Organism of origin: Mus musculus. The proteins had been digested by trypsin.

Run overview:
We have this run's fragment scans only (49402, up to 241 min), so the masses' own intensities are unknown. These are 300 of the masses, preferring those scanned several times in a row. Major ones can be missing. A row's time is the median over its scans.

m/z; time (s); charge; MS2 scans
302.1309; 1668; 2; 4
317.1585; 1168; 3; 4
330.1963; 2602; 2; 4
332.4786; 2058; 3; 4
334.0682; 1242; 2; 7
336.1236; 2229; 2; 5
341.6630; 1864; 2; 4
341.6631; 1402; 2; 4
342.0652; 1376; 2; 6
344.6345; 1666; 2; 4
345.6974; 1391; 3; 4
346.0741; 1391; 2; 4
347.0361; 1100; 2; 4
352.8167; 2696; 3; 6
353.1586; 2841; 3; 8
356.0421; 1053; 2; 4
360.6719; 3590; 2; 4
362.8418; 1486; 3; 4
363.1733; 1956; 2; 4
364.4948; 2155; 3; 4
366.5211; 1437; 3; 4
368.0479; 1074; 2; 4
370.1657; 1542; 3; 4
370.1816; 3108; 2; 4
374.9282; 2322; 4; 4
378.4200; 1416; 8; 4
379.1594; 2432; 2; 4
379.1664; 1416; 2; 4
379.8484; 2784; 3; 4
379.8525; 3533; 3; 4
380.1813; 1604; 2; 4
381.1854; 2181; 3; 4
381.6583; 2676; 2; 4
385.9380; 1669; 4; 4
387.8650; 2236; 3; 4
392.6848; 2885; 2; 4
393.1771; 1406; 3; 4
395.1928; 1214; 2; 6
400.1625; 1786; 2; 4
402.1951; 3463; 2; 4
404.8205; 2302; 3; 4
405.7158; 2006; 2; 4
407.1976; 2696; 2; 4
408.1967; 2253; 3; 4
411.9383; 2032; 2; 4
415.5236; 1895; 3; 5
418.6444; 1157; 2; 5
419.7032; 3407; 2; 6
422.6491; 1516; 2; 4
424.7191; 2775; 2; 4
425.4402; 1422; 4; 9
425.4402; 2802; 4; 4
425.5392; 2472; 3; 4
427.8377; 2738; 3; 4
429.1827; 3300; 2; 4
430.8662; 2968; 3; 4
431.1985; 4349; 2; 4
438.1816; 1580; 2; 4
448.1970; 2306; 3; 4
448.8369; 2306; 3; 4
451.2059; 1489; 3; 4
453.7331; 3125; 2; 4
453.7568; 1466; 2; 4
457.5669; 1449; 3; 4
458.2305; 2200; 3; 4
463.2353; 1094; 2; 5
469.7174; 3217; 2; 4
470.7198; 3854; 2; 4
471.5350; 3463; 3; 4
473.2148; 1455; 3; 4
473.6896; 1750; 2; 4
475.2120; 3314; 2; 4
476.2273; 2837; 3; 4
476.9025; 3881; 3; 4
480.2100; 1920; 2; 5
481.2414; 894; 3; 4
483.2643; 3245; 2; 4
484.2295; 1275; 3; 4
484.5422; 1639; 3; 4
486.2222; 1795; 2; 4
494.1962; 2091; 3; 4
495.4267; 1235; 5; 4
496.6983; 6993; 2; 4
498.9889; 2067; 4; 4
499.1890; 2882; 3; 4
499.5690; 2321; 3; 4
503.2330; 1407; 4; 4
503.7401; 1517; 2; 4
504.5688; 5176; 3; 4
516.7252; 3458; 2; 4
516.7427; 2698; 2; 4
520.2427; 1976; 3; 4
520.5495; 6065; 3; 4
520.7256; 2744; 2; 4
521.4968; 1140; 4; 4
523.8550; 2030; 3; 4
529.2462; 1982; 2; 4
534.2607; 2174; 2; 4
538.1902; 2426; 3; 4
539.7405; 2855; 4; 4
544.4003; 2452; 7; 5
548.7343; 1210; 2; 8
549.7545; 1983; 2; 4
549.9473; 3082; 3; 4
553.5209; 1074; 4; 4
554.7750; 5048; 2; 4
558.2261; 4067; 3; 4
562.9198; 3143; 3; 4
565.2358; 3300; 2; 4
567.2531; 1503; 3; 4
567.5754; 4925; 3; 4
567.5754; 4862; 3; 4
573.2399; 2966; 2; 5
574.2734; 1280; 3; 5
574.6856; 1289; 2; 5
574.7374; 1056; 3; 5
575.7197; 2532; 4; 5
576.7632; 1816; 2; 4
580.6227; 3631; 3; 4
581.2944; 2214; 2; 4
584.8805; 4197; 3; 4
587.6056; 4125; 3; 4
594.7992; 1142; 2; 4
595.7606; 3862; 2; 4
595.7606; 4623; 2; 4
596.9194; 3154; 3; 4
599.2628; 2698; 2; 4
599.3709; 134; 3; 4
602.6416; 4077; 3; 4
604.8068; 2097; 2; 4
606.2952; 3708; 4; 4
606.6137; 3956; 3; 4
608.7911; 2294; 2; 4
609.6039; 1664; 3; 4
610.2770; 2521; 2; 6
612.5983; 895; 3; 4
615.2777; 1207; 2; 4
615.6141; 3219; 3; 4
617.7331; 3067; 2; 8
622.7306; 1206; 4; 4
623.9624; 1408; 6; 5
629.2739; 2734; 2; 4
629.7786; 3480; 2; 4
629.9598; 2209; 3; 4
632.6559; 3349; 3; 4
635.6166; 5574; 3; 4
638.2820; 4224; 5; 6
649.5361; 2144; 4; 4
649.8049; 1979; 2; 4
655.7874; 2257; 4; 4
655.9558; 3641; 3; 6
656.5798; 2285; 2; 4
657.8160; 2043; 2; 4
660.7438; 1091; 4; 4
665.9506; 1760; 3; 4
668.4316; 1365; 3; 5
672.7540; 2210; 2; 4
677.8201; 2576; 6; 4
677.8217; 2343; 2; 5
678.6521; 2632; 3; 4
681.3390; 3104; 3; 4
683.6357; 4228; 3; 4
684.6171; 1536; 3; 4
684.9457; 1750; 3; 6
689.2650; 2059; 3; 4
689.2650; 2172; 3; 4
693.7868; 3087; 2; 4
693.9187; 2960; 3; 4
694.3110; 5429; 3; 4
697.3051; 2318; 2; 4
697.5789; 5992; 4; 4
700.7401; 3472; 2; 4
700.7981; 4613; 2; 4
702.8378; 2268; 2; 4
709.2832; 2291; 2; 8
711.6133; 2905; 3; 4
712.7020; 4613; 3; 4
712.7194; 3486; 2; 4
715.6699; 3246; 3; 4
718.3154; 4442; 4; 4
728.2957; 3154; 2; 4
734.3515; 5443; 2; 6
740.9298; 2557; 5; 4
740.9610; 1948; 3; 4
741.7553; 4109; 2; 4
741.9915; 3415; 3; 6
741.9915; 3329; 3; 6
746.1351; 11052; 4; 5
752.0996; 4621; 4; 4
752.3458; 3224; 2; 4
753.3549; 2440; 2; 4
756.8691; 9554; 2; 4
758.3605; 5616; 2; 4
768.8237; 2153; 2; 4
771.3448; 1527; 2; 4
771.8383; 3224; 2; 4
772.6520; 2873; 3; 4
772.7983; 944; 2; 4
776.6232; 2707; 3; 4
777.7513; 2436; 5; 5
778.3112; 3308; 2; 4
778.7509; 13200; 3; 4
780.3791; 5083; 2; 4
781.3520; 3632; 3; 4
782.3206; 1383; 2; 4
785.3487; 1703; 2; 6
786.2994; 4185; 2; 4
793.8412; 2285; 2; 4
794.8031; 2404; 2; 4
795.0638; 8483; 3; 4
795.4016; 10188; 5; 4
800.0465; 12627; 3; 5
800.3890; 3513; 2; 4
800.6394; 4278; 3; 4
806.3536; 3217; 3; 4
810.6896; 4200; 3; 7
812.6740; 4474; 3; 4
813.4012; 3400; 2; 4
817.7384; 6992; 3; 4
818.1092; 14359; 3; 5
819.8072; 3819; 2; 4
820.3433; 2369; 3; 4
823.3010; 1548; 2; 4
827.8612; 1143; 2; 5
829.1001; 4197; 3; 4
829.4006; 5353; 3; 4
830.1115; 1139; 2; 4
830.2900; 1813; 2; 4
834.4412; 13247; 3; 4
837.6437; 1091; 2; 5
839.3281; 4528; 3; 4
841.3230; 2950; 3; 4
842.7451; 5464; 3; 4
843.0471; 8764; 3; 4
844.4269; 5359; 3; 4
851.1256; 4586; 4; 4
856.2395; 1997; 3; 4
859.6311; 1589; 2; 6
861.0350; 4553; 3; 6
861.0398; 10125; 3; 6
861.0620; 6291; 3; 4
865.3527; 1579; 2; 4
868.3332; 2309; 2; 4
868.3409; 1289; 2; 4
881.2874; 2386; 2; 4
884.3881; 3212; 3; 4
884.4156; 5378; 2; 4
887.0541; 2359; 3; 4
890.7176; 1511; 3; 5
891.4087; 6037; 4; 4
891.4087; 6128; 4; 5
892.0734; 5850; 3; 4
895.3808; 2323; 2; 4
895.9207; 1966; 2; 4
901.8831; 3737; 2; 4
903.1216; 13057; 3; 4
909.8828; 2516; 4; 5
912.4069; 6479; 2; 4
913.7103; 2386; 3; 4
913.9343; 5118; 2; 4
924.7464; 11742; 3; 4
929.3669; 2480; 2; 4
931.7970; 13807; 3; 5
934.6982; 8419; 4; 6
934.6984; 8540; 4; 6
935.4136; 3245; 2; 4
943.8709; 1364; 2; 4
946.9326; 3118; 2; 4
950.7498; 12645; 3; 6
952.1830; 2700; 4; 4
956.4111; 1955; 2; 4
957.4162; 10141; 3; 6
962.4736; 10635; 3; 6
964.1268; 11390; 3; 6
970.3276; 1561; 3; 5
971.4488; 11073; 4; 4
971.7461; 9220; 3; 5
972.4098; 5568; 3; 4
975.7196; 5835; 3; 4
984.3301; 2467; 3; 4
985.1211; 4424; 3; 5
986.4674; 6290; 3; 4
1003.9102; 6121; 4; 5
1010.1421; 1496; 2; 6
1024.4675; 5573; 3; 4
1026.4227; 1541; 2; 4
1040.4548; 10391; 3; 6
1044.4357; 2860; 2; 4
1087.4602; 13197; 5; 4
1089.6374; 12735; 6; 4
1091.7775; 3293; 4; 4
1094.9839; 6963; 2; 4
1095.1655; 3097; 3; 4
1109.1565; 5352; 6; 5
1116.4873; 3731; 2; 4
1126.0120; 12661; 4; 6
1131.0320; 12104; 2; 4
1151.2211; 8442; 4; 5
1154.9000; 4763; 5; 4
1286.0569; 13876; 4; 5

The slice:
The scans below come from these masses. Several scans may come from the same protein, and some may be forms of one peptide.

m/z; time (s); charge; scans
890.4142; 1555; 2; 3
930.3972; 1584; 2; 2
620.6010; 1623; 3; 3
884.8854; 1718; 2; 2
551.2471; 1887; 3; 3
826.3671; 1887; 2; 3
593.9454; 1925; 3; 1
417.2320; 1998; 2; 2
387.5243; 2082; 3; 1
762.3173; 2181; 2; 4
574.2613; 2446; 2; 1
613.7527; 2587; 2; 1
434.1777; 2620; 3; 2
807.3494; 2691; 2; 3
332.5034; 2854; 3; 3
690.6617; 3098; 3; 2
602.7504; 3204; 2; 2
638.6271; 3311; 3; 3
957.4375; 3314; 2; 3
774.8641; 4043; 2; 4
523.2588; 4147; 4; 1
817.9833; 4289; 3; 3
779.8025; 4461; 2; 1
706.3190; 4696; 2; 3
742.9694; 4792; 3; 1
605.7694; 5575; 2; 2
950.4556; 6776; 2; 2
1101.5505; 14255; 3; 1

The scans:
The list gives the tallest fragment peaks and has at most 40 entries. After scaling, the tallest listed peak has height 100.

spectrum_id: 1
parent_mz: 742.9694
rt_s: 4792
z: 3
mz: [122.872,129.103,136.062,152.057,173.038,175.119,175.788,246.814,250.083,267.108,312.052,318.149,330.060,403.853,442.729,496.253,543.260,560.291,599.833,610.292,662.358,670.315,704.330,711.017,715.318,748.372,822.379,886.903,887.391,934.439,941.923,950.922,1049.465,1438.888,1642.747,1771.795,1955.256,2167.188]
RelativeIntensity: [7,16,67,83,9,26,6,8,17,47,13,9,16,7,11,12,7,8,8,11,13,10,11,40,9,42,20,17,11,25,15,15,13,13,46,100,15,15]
Candidate sequences: {"S[+79.9663]C[+57.0215]QEGRPGPEDGESTAQWR": "90%"}
Fragment ions:
| m/z | ion |
|---|---|
| 175.119 | y1 |
| 543.260 | y4-NH3 |
| 560.291 | y4 |
| 715.318 | y13++ |
| 748.372 | y6 |
| 934.439 | y8 |
| 941.923 | y17-NH3++ |
| 1049.465 | y9 |
| 1642.747 | y15 |
| 1771.795 | y16 |

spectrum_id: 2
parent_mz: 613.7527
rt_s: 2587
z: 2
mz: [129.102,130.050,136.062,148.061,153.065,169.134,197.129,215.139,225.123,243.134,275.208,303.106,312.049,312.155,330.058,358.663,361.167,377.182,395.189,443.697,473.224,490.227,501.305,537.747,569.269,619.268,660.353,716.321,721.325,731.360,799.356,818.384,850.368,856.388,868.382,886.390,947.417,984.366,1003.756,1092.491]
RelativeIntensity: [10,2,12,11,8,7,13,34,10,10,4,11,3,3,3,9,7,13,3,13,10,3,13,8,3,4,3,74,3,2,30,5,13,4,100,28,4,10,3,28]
Candidate sequences: {"ELST[+79.9663]PERGEE": "95%"}
Fragment ions:
| m/z | ion |
|---|---|
| 130.050 | y1-H2O |
| 148.061 | y1 |
| 215.139 | a2 |
| 225.123 | b2-H2O |
| 243.134 | b2 |
| 312.155 | b3-H2O |
| 358.663 | y6++ |
| 443.697 | y8-H3PO4++ |
| 490.227 | y4 |
| 569.269 | PERGE internal |
| 619.268 | y5 |
| 716.321 | y6 |
| 799.356 | y7-H3PO4 |
| 886.390 | y8-H3PO4 |
| 984.366 | y8 |

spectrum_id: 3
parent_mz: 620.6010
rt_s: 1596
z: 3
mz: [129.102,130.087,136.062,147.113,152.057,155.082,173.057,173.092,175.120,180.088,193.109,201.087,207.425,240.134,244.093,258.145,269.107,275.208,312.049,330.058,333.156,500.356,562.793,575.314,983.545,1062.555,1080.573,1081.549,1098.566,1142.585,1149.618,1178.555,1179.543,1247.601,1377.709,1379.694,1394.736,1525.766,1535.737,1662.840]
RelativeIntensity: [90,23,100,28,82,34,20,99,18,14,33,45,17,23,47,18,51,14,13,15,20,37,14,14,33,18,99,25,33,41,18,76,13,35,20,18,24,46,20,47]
Candidate sequences: {"AEDGAAPS[+79.9663]PSSET[+79.9663]PKKK": "55%", "AEDGAAPS[+79.9663]PSS[+79.9663]ETPKKK": "20%", "AEDGAAPS[+79.9663]PS[+79.9663]SETPKKK": "10%", "anything else": "15%"}
The doubt is over which residue is modified.
Fragment ions (best match):
| m/z | ion |
|---|---|
| 129.102 | y1-H2O |
| 130.087 | y1-NH3 |
| 147.113 | y1 |
| 173.092 | a2 |
| 201.087 | b2 |
| 240.134 | AAP internal |
| 244.093 | DGA internal |
| 275.208 | y2 |
| 500.356 | y4 |
| 983.545 | y9-H3PO4 |
| 1247.601 | y11-H3PO4 |

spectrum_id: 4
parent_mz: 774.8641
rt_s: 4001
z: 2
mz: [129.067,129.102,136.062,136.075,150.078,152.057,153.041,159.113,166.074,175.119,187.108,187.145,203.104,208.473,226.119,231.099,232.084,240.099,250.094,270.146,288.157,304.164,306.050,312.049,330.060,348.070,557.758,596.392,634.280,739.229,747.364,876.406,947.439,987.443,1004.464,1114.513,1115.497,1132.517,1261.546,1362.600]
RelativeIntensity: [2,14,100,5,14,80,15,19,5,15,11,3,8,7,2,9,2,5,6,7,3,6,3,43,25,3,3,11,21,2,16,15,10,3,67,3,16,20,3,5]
Candidate sequences: {"SVTEQGAELSNEER": "99%"}
Fragment ions:
| m/z | ion |
|---|---|
| 159.113 | a2 |
| 175.119 | y1 |
| 187.108 | b2 |
| 270.146 | b3-H2O |
| 288.157 | b3 |
| 304.164 | y2 |
| 557.758 | y10-H2O++ |
| 634.280 | y5 |
| 747.364 | y6 |
| 876.406 | y7 |
| 947.439 | y8 |
| 987.443 | y9-NH3 |
| 1004.464 | y9 |
| 1114.513 | y10-H2O |
| 1115.497 | y10-NH3 |
| 1132.517 | y10 |
| 1261.546 | y11 |
| 1362.600 | y12 |

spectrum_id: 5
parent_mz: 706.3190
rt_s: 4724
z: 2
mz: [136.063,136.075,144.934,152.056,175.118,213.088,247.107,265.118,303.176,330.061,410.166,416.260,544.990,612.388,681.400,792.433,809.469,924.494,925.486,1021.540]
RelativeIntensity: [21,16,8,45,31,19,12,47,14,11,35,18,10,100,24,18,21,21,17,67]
Candidate sequences: {"EYPDQS[+79.9663]PVLQR": "60%", "anything else": "40%"}
Fragment ions:
| m/z | ion |
|---|---|
| 136.075 | imm Y |
| 175.118 | y1 |
| 213.088 | PD internal |
| 265.118 | a2 |
| 303.176 | y2 |
| 416.260 | y3 |
| 612.388 | y5 |
| 681.400 | y6-H3PO4 |
| 809.469 | y7-H3PO4 |
| 924.494 | y8-H3PO4 |
| 1021.540 | y9-H3PO4 |

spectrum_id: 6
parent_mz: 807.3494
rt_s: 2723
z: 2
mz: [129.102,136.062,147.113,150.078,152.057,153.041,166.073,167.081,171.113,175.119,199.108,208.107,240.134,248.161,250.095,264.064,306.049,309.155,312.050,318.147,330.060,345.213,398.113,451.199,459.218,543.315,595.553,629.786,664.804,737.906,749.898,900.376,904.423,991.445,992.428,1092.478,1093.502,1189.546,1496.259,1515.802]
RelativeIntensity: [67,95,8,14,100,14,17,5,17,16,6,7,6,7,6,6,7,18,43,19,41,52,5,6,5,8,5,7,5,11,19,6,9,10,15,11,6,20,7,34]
Candidate sequences: {"LGSS[+79.9663]PTSSC[+57.0215]NPTPTK": "90%", "LGS[+79.9663]SPTSSC[+57.0215]NPTPTK": "5%"}
The doubt is over which residue is modified.
Fragment ions (best match):
| m/z | ion |
|---|---|
| 129.102 | y1-H2O |
| 147.113 | y1 |
| 171.113 | b2 |
| 240.134 | b3-H2O |
| 248.161 | y2 |
| 345.213 | y3 |
| 543.315 | y5 |
| 629.786 | y12-H3PO4++ |
| 904.423 | y8 |
| 991.445 | y9 |
| 1189.546 | y11 |

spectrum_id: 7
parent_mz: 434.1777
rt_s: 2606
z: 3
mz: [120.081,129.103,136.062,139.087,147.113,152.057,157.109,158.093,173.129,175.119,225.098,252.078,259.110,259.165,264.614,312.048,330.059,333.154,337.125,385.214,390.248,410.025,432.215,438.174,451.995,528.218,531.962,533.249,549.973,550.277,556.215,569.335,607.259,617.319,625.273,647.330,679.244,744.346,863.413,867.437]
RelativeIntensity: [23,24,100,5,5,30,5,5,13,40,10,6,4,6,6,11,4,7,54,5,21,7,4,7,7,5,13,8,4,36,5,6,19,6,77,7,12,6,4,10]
Candidate sequences: {"HSDFS[+79.9663]PC[+57.0215]SKR": "98%"}
Fragment ions:
| m/z | ion |
|---|---|
| 120.081 | imm F |
| 157.109 | y1-H2O |
| 158.093 | y1-NH3 |
| 175.119 | y1 |
| 225.098 | b2 |
| 390.248 | y3 |
| 432.215 | y7-H3PO4++ |
| 533.249 | y4-NH3 |
| 550.277 | y4 |
| 556.215 | b5-H3PO4 |
| 647.330 | y5 |
| 863.413 | y7-H3PO4 |

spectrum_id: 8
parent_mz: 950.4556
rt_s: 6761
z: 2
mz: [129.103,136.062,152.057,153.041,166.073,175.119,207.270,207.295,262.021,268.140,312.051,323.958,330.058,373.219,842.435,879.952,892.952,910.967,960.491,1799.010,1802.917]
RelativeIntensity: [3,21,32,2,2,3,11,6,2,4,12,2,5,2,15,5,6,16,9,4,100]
Candidate sequences: {"[-17.0265]-QRPAS[+79.9663]LVQDTAPAETPR": "90%"}
Fragment ions:
| m/z | ion |
|---|---|
| 175.119 | y1 |
| 268.140 | b2 |
| 373.219 | y3 |
| 842.435 | y8 |
| 960.491 | b9-H3PO4 |

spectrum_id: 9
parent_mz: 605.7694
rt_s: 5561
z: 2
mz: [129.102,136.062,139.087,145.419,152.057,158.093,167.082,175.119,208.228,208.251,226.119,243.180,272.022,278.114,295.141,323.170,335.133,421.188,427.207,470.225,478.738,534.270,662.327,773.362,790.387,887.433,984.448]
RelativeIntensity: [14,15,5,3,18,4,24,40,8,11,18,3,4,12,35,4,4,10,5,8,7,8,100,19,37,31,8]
Candidate sequences: {"GVS[+79.9663]PQGAIMDR": "99%"}
Fragment ions:
| m/z | ion |
|---|---|
| 129.102 | a2 |
| 139.087 | b2-H2O |
| 158.093 | y1-NH3 |
| 175.119 | y1 |
| 226.119 | b3-H3PO4 |
| 323.170 | b4-H3PO4 |
| 421.188 | y3 |
| 478.738 | y9-H3PO4++ |
| 534.270 | y4 |
| 662.327 | y6 |
| 773.362 | y7-NH3 |
| 790.387 | y7 |
| 887.433 | y8 |

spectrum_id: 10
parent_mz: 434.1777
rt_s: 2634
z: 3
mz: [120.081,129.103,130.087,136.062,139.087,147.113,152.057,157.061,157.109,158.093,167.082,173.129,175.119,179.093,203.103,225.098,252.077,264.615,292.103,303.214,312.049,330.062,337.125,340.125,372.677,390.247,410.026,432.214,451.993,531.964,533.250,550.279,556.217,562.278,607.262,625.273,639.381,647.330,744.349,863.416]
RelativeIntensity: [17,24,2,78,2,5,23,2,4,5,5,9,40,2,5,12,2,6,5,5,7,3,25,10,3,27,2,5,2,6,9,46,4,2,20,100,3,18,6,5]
The same precursor as scan 7 and at about the same time. The peaks in common include that scan's b2, y1, y3, y4 and y5.
Candidate sequences: {"HSDFS[+79.9663]PC[+57.0215]SKR": "99%"}
Fragment ions:
| m/z | ion |
|---|---|
| 120.081 | imm F |
| 157.109 | y1-H2O |
| 158.093 | y1-NH3 |
| 175.119 | y1 |
| 225.098 | b2 |
| 303.214 | y2 |
| 340.125 | b3 |
| 390.247 | y3 |
| 432.214 | y7-H3PO4++ |
| 533.250 | y4-NH3 |
| 550.279 | y4 |
| 556.217 | b5-H3PO4 |
| 647.330 | y5 |
| 863.416 | y7-H3PO4 |

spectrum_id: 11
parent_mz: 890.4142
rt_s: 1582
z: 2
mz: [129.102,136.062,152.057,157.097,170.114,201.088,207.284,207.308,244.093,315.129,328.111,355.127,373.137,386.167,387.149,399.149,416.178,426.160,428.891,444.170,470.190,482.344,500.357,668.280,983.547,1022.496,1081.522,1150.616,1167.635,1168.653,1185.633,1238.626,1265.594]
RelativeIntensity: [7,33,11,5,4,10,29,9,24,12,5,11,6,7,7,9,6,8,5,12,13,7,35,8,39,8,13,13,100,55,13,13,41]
Candidate sequences: {"AEDGAAPSPSSET[+79.9663]PKKK": "60%", "AEDGAAPSPSS[+79.9663]ETPKKK": "15%", "AEDGAAPSPS[+79.9663]SETPKKK": "10%"}
The doubt is over which residue is modified.
Fragment ions (best match):
| m/z | ion |
|---|---|
| 129.102 | y1-H2O |
| 201.088 | b2 |
| 244.093 | DGA internal |
| 315.129 | DGAA internal |
| 355.127 | b4-H2O |
| 373.137 | b4 |
| 416.178 | a5 |
| 426.160 | b5-H2O |
| 444.170 | b5 |
| 482.344 | y4-H2O |
| 500.357 | y4 |
| 983.547 | y9-H3PO4 |
| 1081.522 | y9 |
| 1167.635 | y11-H3PO4 |
| 1265.594 | y11 |

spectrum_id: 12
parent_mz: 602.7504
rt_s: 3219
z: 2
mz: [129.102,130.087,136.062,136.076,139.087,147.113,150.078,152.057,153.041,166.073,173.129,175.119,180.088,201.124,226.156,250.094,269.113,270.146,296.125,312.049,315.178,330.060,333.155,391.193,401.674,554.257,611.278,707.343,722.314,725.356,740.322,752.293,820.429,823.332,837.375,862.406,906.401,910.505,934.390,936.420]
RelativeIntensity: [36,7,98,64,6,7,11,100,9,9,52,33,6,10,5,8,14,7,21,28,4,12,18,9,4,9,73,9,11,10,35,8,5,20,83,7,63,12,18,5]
Candidate sequences: {"TVS[+79.9663]PEGYSER": "99%"}
Fragment ions:
| m/z | ion |
|---|---|
| 136.076 | imm Y |
| 173.129 | a2 |
| 175.119 | y1 |
| 201.124 | b2 |
| 270.146 | b3-H3PO4 |
| 391.193 | y3 |
| 554.257 | y4 |
| 611.278 | y5 |
| 722.314 | y6-H2O |
| 740.322 | y6 |
| 837.375 | y7 |
| 906.401 | y8-H3PO4 |

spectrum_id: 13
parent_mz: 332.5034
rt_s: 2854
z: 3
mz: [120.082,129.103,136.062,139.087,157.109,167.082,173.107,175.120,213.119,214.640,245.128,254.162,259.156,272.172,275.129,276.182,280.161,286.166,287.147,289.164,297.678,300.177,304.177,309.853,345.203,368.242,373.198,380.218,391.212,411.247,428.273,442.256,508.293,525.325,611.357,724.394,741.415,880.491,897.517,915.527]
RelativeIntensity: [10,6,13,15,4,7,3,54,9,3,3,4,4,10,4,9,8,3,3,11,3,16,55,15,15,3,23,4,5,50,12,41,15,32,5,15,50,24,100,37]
Candidate sequences: {"RFS[+79.9663]PPRR": "99%"}
Fragment ions:
| m/z | ion |
|---|---|
| 120.082 | imm F |
| 157.109 | y1-H2O |
| 175.120 | y1 |
| 214.640 | y3++ |
| 254.162 | PR internal |
| 276.182 | a2 |
| 286.166 | b2-H2O |
| 287.147 | b2-NH3 |
| 297.678 | y5-H3PO4++ |
| 304.177 | b2 |
| 373.198 | b3-H3PO4 |
| 411.247 | y3-NH3 |
| 428.273 | y3 |
| 525.325 | y4 |
| 741.415 | y6-H3PO4 |

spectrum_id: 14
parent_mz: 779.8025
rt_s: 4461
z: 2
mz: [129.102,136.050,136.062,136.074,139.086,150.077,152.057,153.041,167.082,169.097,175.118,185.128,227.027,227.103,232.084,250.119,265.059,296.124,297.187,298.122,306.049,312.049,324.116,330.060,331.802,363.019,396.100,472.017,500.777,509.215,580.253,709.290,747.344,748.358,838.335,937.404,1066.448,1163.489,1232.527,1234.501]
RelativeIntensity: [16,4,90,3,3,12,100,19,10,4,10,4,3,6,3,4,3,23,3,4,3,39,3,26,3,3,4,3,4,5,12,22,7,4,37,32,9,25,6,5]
Candidate sequences: {"MPS[+79.9663]PEVEEASC[+57.0215]SR": "99%"}
Fragment ions:
| m/z | ion |
|---|---|
| 175.118 | y1 |
| 298.122 | b3-H3PO4 |
| 396.100 | b3 |
| 509.215 | y4 |
| 580.253 | y5 |
| 709.290 | y6 |
| 838.335 | y7 |
| 937.404 | y8 |
| 1066.448 | y9 |
| 1163.489 | y10 |
| 1232.527 | y11-H3PO4 |

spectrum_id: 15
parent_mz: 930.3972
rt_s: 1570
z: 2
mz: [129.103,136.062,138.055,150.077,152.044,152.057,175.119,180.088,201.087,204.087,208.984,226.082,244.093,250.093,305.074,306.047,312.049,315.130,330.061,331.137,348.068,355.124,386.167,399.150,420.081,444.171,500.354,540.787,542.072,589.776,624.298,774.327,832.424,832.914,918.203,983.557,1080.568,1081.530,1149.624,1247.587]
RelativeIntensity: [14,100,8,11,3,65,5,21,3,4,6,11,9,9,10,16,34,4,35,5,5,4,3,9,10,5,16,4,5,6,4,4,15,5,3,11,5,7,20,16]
Candidate sequences: {"AEDGAAPS[+79.9663]PSSET[+79.9663]PKKK": "65%", "AEDGAAPS[+79.9663]PSS[+79.9663]ETPKKK": "15%", "AEDGAAPS[+79.9663]PS[+79.9663]SETPKKK": "10%"}
The doubt is over which residue is modified.
Fragment ions (best match):
| m/z | ion |
|---|---|
| 129.103 | y1-H2O |
| 201.087 | b2 |
| 355.124 | b4-H2O |
| 444.171 | b5 |
| 500.354 | y4 |
| 624.298 | y11-H3PO4++ |
| 983.557 | y9-H3PO4 |
| 1081.530 | y9 |
| 1247.587 | y11-H3PO4 |

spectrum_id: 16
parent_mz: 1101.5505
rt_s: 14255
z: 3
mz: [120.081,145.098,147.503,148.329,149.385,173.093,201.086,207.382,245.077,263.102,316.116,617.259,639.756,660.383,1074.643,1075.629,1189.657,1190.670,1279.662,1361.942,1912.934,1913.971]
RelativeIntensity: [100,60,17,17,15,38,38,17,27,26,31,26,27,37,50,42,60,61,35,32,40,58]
Candidate sequences: {"TAFDEAIAELDTLSEESYKDSTLIMQLLR": "60%", "anything else": "40%"}
Fragment ions:
| m/z | ion |
|---|---|
| 120.081 | imm F |
| 145.098 | a2 |
| 173.093 | b2 |
| 201.086 | EA internal |
| 245.077 | DE internal |
| 263.102 | FD internal |
| 617.259 | b6-H2O |
| 660.383 | y5 |
| 1074.643 | y9 |
| 1189.657 | y10 |
| 1190.670 | y10 M+1 |
| 1912.934 | y16 |

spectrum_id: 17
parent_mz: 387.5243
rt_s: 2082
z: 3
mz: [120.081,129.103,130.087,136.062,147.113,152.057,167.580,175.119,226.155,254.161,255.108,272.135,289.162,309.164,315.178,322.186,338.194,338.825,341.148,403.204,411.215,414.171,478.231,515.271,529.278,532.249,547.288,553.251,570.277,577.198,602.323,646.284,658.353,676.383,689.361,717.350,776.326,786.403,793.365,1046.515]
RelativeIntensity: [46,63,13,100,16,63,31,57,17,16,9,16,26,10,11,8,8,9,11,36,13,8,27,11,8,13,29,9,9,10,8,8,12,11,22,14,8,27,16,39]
Candidate sequences: {"NPRFNENNR": "99%"}
Fragment ions:
| m/z | ion |
|---|---|
| 120.081 | imm F |
| 175.119 | y1 |
| 272.135 | y2-NH3 |
| 289.162 | y2 |
| 403.204 | y3 |
| 515.271 | b4 |
| 532.249 | y4 |
| 646.284 | y5 |
| 776.326 | y6-NH3 |
| 793.365 | y6 |
| 1046.515 | y8 |

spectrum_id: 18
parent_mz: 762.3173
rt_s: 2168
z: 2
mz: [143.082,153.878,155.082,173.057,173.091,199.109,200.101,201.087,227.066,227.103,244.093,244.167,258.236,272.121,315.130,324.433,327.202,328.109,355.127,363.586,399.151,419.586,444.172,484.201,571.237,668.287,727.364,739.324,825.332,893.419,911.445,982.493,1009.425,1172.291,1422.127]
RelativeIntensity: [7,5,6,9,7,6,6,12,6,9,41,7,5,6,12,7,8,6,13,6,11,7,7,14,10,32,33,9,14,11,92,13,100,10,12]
Candidate sequences: {"AEDGAAPSPSSET[+79.9663]PK": "80%", "AEDGAAPSPSS[+79.9663]ETPK": "5%", "anything else": "15%"}
The doubt is over which residue is modified.
Fragment ions (best match):
| m/z | ion |
|---|---|
| 143.082 | AA internal |
| 173.057 | DG internal |
| 173.091 | a2 |
| 200.101 | GAA internal |
| 201.087 | b2 |
| 244.093 | DGA internal |
| 244.167 | y2 |
| 315.130 | DGAA internal |
| 327.202 | y3-H3PO4 |
| 355.127 | b4-H2O |
| 444.172 | b5 |
| 727.364 | y7-H3PO4 |
| 825.332 | y7 |
| 911.445 | y9-H3PO4 |
| 982.493 | y10-H3PO4 |
| 1009.425 | y9 |

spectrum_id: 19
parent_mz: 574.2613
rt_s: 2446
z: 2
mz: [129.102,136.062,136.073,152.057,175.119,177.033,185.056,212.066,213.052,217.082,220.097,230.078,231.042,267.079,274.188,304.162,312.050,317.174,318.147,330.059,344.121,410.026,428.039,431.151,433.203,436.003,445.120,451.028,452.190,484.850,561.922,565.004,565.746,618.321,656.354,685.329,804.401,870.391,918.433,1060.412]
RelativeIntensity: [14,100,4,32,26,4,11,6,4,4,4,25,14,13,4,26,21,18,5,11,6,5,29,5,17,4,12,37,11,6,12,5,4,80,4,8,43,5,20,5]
Candidate sequences: {"DNNWGKEER": "99%"}
Fragment ions:
| m/z | ion |
|---|---|
| 175.119 | y1 |
| 212.066 | b2-H2O |
| 213.052 | b2-NH3 |
| 230.078 | b2 |
| 304.162 | y2 |
| 344.121 | b3 |
| 433.203 | y3 |
| 565.746 | precursor-NH3++ |
| 618.321 | y5 |
| 804.401 | y6 |

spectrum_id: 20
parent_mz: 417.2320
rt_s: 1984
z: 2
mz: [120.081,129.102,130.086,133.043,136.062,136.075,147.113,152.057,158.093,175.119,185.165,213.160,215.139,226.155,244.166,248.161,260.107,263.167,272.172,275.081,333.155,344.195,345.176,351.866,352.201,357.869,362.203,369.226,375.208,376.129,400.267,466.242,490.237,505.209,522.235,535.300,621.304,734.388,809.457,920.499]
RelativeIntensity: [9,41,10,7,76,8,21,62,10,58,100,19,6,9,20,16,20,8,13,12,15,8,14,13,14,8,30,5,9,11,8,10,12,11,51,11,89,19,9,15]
Candidate sequences: {"VIVC[+57.0215]NTK": "99%"}
Fragment ions:
| m/z | ion |
|---|---|
| 129.102 | y1-H2O |
| 130.086 | y1-NH3 |
| 133.043 | imm C(cam) |
| 147.113 | y1 |
| 185.165 | a2 |
| 213.160 | b2 |
| 248.161 | y2 |
| 260.107 | VC[+57.0215] internal |
| 275.081 | C[+57.0215]N internal |
| 344.195 | y3-H2O |
| 345.176 | y3-NH3 |
| 362.203 | y3 |
| 376.129 | C[+57.0215]NT internal |
| 505.209 | y4-NH3 |
| 522.235 | y4 |
| 621.304 | y5 |
| 734.388 | y6 |

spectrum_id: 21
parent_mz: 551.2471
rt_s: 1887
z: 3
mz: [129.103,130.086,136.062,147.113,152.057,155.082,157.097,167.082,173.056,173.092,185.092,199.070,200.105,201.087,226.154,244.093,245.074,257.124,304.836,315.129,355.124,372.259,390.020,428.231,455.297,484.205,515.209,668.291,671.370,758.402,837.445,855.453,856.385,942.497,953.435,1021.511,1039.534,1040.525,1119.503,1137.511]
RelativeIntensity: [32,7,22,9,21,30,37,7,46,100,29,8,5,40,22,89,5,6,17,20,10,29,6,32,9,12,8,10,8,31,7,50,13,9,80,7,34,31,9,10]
Candidate sequences: {"AEDGAAPSPSSET[+79.9663]PKK": "95%"}
Fragment ions:
| m/z | ion |
|---|---|
| 129.103 | y1-H2O |
| 130.086 | y1-NH3 |
| 147.113 | y1 |
| 157.097 | PS-CO internal |
| 167.082 | PS-H2O internal |
| 173.056 | DG internal |
| 173.092 | a2 |
| 185.092 | PS internal |
| 200.105 | GAA internal |
| 201.087 | b2 |
| 226.154 | PK internal |
| 244.093 | DGA internal |
| 315.129 | DGAA internal |
| 355.124 | b4-H2O |
| 372.259 | y3 |
| 428.231 | y8-H3PO4++ |
| 455.297 | y4-H3PO4 |
| 515.209 | b6 |
| 671.370 | y6-H3PO4 |
| 758.402 | y7-H3PO4 |
| 855.453 | y8-H3PO4 |
| 856.385 | y7 |
| 942.497 | y9-H3PO4 |
| 953.435 | y8 |
| 1039.534 | y10-H3PO4 |
| 1119.503 | y10-H2O |
| 1137.511 | y10 |

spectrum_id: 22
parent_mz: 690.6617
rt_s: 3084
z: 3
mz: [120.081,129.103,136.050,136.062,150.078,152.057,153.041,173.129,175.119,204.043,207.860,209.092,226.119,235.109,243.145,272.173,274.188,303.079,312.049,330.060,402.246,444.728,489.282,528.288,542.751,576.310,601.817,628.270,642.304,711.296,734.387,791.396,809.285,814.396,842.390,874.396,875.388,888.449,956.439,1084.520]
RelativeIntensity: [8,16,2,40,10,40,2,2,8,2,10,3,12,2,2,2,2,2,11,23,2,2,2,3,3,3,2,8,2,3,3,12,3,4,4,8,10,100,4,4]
Candidate sequences: {"RAS[+79.9663]SEDTLNKPGSASSGVAR": "50%", "RASS[+79.9663]EDTLNKPGSASSGVAR": "45%"}
The doubt is over which residue is modified.
Fragment ions (best match):
| m/z | ion |
|---|---|
| 175.119 | y1 |
| 243.145 | NK internal |
| 402.246 | y4 |
| 444.728 | y10++ |
| 489.282 | y5 |
| 576.310 | y6 |
| 628.270 | b6-H3PO4 |
| 734.387 | y8 |
| 791.396 | y9 |
| 809.285 | b7-H2O |
| 814.396 | b17-H3PO4++ |
| 842.390 | b8-H3PO4 |
| 888.449 | y10 |
| 956.439 | b9-H3PO4 |
| 1084.520 | b10-H3PO4 |

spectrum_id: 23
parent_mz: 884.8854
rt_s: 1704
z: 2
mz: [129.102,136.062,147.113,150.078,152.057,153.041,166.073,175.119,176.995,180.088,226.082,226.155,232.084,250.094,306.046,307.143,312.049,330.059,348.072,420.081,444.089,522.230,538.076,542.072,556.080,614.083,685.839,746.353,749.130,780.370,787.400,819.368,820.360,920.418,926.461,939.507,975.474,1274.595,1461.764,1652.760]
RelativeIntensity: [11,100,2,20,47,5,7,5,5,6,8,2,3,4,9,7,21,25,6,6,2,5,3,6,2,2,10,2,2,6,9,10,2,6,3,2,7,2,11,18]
Candidate sequences: {"S[+79.9663]GSSPPKQTPAESQC[+57.0215]K": "45%", "SGSS[+79.9663]PPKQTPAESQC[+57.0215]K": "35%", "SGS[+79.9663]SPPKQTPAESQC[+57.0215]K": "10%"}
The doubt is over which residue is modified.
Fragment ions (best match):
| m/z | ion |
|---|---|
| 129.102 | y1-H2O |
| 147.113 | y1 |
| 307.143 | y2 |
| 522.230 | y4 |
| 685.839 | y12++ |
| 819.368 | y7 |
| 920.418 | y8 |

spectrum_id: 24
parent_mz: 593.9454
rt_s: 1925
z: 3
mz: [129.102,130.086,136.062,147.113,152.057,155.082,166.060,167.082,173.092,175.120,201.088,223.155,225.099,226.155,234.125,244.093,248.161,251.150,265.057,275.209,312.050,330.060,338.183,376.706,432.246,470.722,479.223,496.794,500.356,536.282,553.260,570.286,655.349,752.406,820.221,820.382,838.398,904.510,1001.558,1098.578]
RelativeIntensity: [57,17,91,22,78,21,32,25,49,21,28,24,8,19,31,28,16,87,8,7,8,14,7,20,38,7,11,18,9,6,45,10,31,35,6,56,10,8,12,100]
Compared with scan 21, the neutral mass is about 128.09 Da heavier. Recurring here: scan 21's b2 and y1. Moved by the same mass: scan 21's y3 to 500.356 (y4 here).
Candidate sequences: {"AEDGAAPS[+79.9663]PSSETPKKK": "85%", "anything else": "15%"}
Fragment ions:
| m/z | ion |
|---|---|
| 129.102 | y1-H2O |
| 130.086 | y1-NH3 |
| 147.113 | y1 |
| 173.092 | a2 |
| 201.088 | b2 |
| 275.209 | y2 |
| 500.356 | y4 |
| 904.510 | y8 |
| 1001.558 | y9 |

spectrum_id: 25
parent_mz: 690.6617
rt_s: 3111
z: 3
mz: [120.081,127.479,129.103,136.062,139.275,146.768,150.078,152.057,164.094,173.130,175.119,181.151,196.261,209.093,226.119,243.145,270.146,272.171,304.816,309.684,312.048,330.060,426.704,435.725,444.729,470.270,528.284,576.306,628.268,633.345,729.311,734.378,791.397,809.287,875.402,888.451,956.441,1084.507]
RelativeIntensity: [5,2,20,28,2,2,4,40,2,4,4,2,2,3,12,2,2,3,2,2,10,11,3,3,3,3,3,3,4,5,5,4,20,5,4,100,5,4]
Candidate sequences: {"RAS[+79.9663]SEDTLNKPGSASSGVAR": "45%", "RASS[+79.9663]EDTLNKPGSASSGVAR": "40%", "anything else": "15%"}
The doubt is over which residue is modified.
Fragment ions (best match):
| m/z | ion |
|---|---|
| 175.119 | y1 |
| 243.145 | NK internal |
| 435.725 | y10-H2O++ |
| 444.729 | y10++ |
| 576.306 | y6 |
| 628.268 | b6-H3PO4 |
| 729.311 | b7-H3PO4 |
| 734.378 | y8 |
| 791.397 | y9 |
| 809.287 | b7-H2O |
| 888.451 | y10 |
| 956.441 | b9-H3PO4 |

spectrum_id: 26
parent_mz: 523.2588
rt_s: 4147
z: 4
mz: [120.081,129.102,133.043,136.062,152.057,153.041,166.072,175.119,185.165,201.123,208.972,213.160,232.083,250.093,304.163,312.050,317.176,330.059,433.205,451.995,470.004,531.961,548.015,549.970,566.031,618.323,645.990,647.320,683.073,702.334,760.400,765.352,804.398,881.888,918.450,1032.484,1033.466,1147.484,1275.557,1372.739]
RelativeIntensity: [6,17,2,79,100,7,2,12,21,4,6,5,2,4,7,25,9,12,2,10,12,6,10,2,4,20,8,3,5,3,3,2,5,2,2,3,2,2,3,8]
Against scan 19, the neutral mass is about 942.50 Da heavier. Recurring here: scan 19's y1, y2, y3, y5 and y6.
Candidate sequences: {"VIVC[+57.0215]NTKQDNNWGKEER": "99%"}
Fragment ions:
| m/z | ion |
|---|---|
| 133.043 | imm C(cam) |
| 175.119 | y1 |
| 185.165 | a2 |
| 213.160 | b2 |
| 304.163 | y2 |
| 433.205 | y3 |
| 618.323 | y5 |
| 702.334 | y11++ |
| 765.352 | b13++ |
| 804.398 | y6 |
| 918.450 | y7 |
| 1032.484 | y8 |
| 1275.557 | y10 |

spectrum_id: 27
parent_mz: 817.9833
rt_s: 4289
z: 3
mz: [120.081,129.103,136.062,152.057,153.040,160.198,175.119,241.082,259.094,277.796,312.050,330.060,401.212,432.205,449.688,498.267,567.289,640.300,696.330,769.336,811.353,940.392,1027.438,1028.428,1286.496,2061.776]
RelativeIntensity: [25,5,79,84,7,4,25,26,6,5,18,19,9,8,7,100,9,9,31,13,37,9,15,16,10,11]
Candidate sequences: {"FFHHAEEEEEEEDES[+79.9663]PPER": "99%"}
Fragment ions:
| m/z | ion |
|---|---|
| 120.081 | imm F |
| 175.119 | y1 |
| 241.082 | EE-H2O internal |
| 259.094 | EE internal |
| 401.212 | y3 |
| 432.205 | b3 |
| 449.688 | b7++ |
| 498.267 | y4 |
| 567.289 | y5-H3PO4 |
| 640.300 | b5 |
| 696.330 | y6-H3PO4 |
| 769.336 | b6 |
| 811.353 | y7-H3PO4 |
| 940.392 | y8-H3PO4 |
| 1027.438 | b8 |

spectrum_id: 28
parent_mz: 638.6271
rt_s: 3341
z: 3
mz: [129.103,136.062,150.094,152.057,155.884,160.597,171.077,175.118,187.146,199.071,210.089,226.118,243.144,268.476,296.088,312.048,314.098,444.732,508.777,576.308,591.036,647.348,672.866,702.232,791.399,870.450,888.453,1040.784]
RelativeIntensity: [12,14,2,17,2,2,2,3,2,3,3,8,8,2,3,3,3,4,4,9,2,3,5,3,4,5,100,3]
Candidate sequences: {"ASS[+79.9663]EDTLNKPGSASSGVAR": "45%", "AS[+79.9663]SEDTLNKPGSASSGVAR": "45%"}
The doubt is over which residue is modified.
Fragment ions (best match):
| m/z | ion |
|---|---|
| 175.118 | y1 |
| 243.144 | NK internal |
| 444.732 | y10++ |
| 508.777 | y11++ |
| 576.308 | y6 |
| 647.348 | y7 |
| 672.866 | y14++ |
| 791.399 | y9 |
| 870.450 | y10-H2O |
| 888.453 | y10 |

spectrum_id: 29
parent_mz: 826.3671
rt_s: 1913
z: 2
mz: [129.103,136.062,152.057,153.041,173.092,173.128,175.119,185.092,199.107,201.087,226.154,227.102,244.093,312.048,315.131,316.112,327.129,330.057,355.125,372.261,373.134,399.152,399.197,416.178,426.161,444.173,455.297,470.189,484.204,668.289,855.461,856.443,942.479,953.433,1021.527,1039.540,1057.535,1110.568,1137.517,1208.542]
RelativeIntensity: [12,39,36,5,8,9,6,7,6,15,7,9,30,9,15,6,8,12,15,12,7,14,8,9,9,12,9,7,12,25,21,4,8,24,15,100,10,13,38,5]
The same neutral mass as scan 21, in a different charge state and at about the same time. Recurring here: scan 21's b2, y3, y8 and y10.
Candidate sequences: {"AEDGAAPSPSSET[+79.9663]PKK": "90%", "AEDGAAPSPSS[+79.9663]ETPKK": "5%"}
The doubt is over which residue is modified.
Fragment ions (best match):
| m/z | ion |
|---|---|
| 129.103 | y1-H2O |
| 173.092 | a2 |
| 185.092 | PS internal |
| 201.087 | b2 |
| 226.154 | PK internal |
| 244.093 | DGA internal |
| 315.131 | DGAA internal |
| 316.112 | b3 |
| 355.125 | b4-H2O |
| 372.261 | y3 |
| 373.134 | b4 |
| 416.178 | a5 |
| 426.161 | b5-H2O |
| 444.173 | b5 |
| 455.297 | y4-H3PO4 |
| 855.461 | y8-H3PO4 |
| 942.479 | y9-H3PO4 |
| 953.433 | y8 |
| 1039.540 | y10-H3PO4 |
| 1110.568 | y11-H3PO4 |
| 1137.517 | y10 |
| 1208.542 | y11 |

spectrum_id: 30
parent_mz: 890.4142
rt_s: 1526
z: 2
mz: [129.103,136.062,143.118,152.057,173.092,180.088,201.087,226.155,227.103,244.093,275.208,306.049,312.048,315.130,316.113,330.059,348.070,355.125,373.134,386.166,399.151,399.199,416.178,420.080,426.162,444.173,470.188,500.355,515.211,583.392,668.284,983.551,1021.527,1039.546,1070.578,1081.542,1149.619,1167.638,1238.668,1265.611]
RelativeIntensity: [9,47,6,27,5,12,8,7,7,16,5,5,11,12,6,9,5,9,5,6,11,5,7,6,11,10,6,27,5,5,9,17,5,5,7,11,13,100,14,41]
Same neutral mass as scan 24, in a different charge state, but 7 min earlier. A modification may sit on another residue here, which would move the fragments between the two sites. The peaks in common include that scan's b2, y2 and y4.
Candidate sequences: {"AEDGAAPSPSSET[+79.9663]PKKK": "90%", "AEDGAAPSPSS[+79.9663]ETPKKK": "5%"}
The doubt is over which residue is modified.
Fragment ions (best match):
| m/z | ion |
|---|---|
| 129.103 | y1-H2O |
| 173.092 | a2 |
| 201.087 | b2 |
| 226.155 | PK internal |
| 244.093 | DGA internal |
| 275.208 | y2 |
| 315.130 | DGAA internal |
| 316.113 | b3 |
| 355.125 | b4-H2O |
| 373.134 | b4 |
| 416.178 | a5 |
| 426.162 | b5-H2O |
| 444.173 | b5 |
| 500.355 | y4 |
| 515.211 | b6 |
| 583.392 | y5-H3PO4 |
| 983.551 | y9-H3PO4 |
| 1070.578 | y10-H3PO4 |
| 1167.638 | y11-H3PO4 |
| 1238.668 | y12-H3PO4 |
| 1265.611 | y11 |

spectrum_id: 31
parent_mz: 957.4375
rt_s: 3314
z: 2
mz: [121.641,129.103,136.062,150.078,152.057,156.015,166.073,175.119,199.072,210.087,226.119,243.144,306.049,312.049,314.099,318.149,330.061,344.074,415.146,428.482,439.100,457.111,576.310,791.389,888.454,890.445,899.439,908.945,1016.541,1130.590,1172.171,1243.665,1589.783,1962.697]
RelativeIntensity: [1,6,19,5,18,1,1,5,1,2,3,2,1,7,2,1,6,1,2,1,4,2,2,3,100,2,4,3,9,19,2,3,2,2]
Candidate sequences: {"ASS[+79.9663]EDTLNKPGSASSGVAR": "35%", "AS[+79.9663]SEDTLNKPGSASSGVAR": "35%", "ASSEDT[+79.9663]LNKPGSASSGVAR": "15%"}
The doubt is over which residue is modified.
Fragment ions (best match):
| m/z | ion |
|---|---|
| 175.119 | y1 |
| 243.144 | NK internal |
| 576.310 | y6 |
| 791.389 | y9 |
| 888.454 | y10 |
| 1016.541 | y11 |
| 1130.590 | y12 |
| 1243.665 | y13 |

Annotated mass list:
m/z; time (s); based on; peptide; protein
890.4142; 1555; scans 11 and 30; AEDGAAPSPSSET[+79.9663]PKKK (site uncertain); Marcks
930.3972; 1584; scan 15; AEDGAAPS[+79.9663]PSSET[+79.9663]PKKK (site uncertain); Marcks
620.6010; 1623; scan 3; AEDGAAPS[+79.9663]PSSET[+79.9663]PKKK (site uncertain); Marcks
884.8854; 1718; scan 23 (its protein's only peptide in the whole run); S[+79.9663]GSSPPKQTPAESQC[+57.0215]K (site uncertain); Ankrd50 (rests on one peptide)
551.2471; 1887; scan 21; AEDGAAPSPSSET[+79.9663]PKK; Marcks
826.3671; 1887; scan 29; AEDGAAPSPSSET[+79.9663]PKK (site uncertain); Marcks
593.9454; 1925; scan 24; AEDGAAPS[+79.9663]PSSETPKKK; Marcks
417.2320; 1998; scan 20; VIVC[+57.0215]NTK; Lgals3
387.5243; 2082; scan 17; NPRFNENNR; Lgals3
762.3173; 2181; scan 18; AEDGAAPSPSSET[+79.9663]PK (site uncertain); Marcks
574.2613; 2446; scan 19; DNNWGKEER; Lgals3
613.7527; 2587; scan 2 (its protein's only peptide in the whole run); ELST[+79.9663]PERGEE; Tex264 (rests on one peptide)
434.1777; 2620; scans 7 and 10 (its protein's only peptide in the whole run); HSDFS[+79.9663]PC[+57.0215]SKR; Mmtag2 (rests on one peptide)
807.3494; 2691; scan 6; LGSS[+79.9663]PTSSC[+57.0215]NPTPTK (site uncertain); Specc1
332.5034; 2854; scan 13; RFS[+79.9663]PPRR; Rnps1
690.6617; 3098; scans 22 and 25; RAS[+79.9663]SEDTLNKPGSASSGVAR (site uncertain); Specc1
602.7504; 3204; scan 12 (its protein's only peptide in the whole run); TVS[+79.9663]PEGYSER; Nktr (rests on one peptide)
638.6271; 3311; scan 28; ASS[+79.9663]EDTLNKPGSASSGVAR (site uncertain); Specc1
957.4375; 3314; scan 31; ASS[+79.9663]EDTLNKPGSASSGVAR (site uncertain); Specc1
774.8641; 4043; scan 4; SVTEQGAELSNEER; Ywhaz
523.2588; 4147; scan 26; VIVC[+57.0215]NTKQDNNWGKEER; Lgals3
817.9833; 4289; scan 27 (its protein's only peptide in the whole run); FFHHAEEEEEEEDES[+79.9663]PPER; Ppip5k2 (rests on one peptide)
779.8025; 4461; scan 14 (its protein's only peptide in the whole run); MPS[+79.9663]PEVEEASC[+57.0215]SR; Uimc1 (rests on one peptide)
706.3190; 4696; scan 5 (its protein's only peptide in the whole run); EYPDQS[+79.9663]PVLQR (uncertain); Ripk1, if the peptide is right (rests on one peptide)
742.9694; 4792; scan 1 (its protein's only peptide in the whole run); S[+79.9663]C[+57.0215]QEGRPGPEDGESTAQWR; Psen2 (rests on one peptide)
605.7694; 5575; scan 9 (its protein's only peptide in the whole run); GVS[+79.9663]PQGAIMDR; Ncf4 (rests on one peptide)
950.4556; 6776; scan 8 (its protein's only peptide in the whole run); [-17.0265]-QRPAS[+79.9663]LVQDTAPAETPR; Hmox1 (rests on one peptide)
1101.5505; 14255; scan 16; TAFDEAIAELDTLSEESYKDSTLIMQLLR (uncertain); Ywhaz, if the peptide is right

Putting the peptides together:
- Scans 3, 11, 15, 18, 21, 24, 29 and 30: 3 peptides of Myristoylated alanine-rich C-kinase substrate (Marcks, P26645). These scans cover residues 131-147 of its 309 residues.
- Scans 6, 22, 25, 28 and 31: 3 peptides of Cytospin-B (Specc1, Q5SXY1). These scans cover residues 52-71 and 130-144 of its 1067 residues.
- Scans 17, 19, 20 and 26: 4 peptides of Galectin-3 (Lgals3, P16110). These scans cover residues 174-182 and 184-200 of its 264 residues.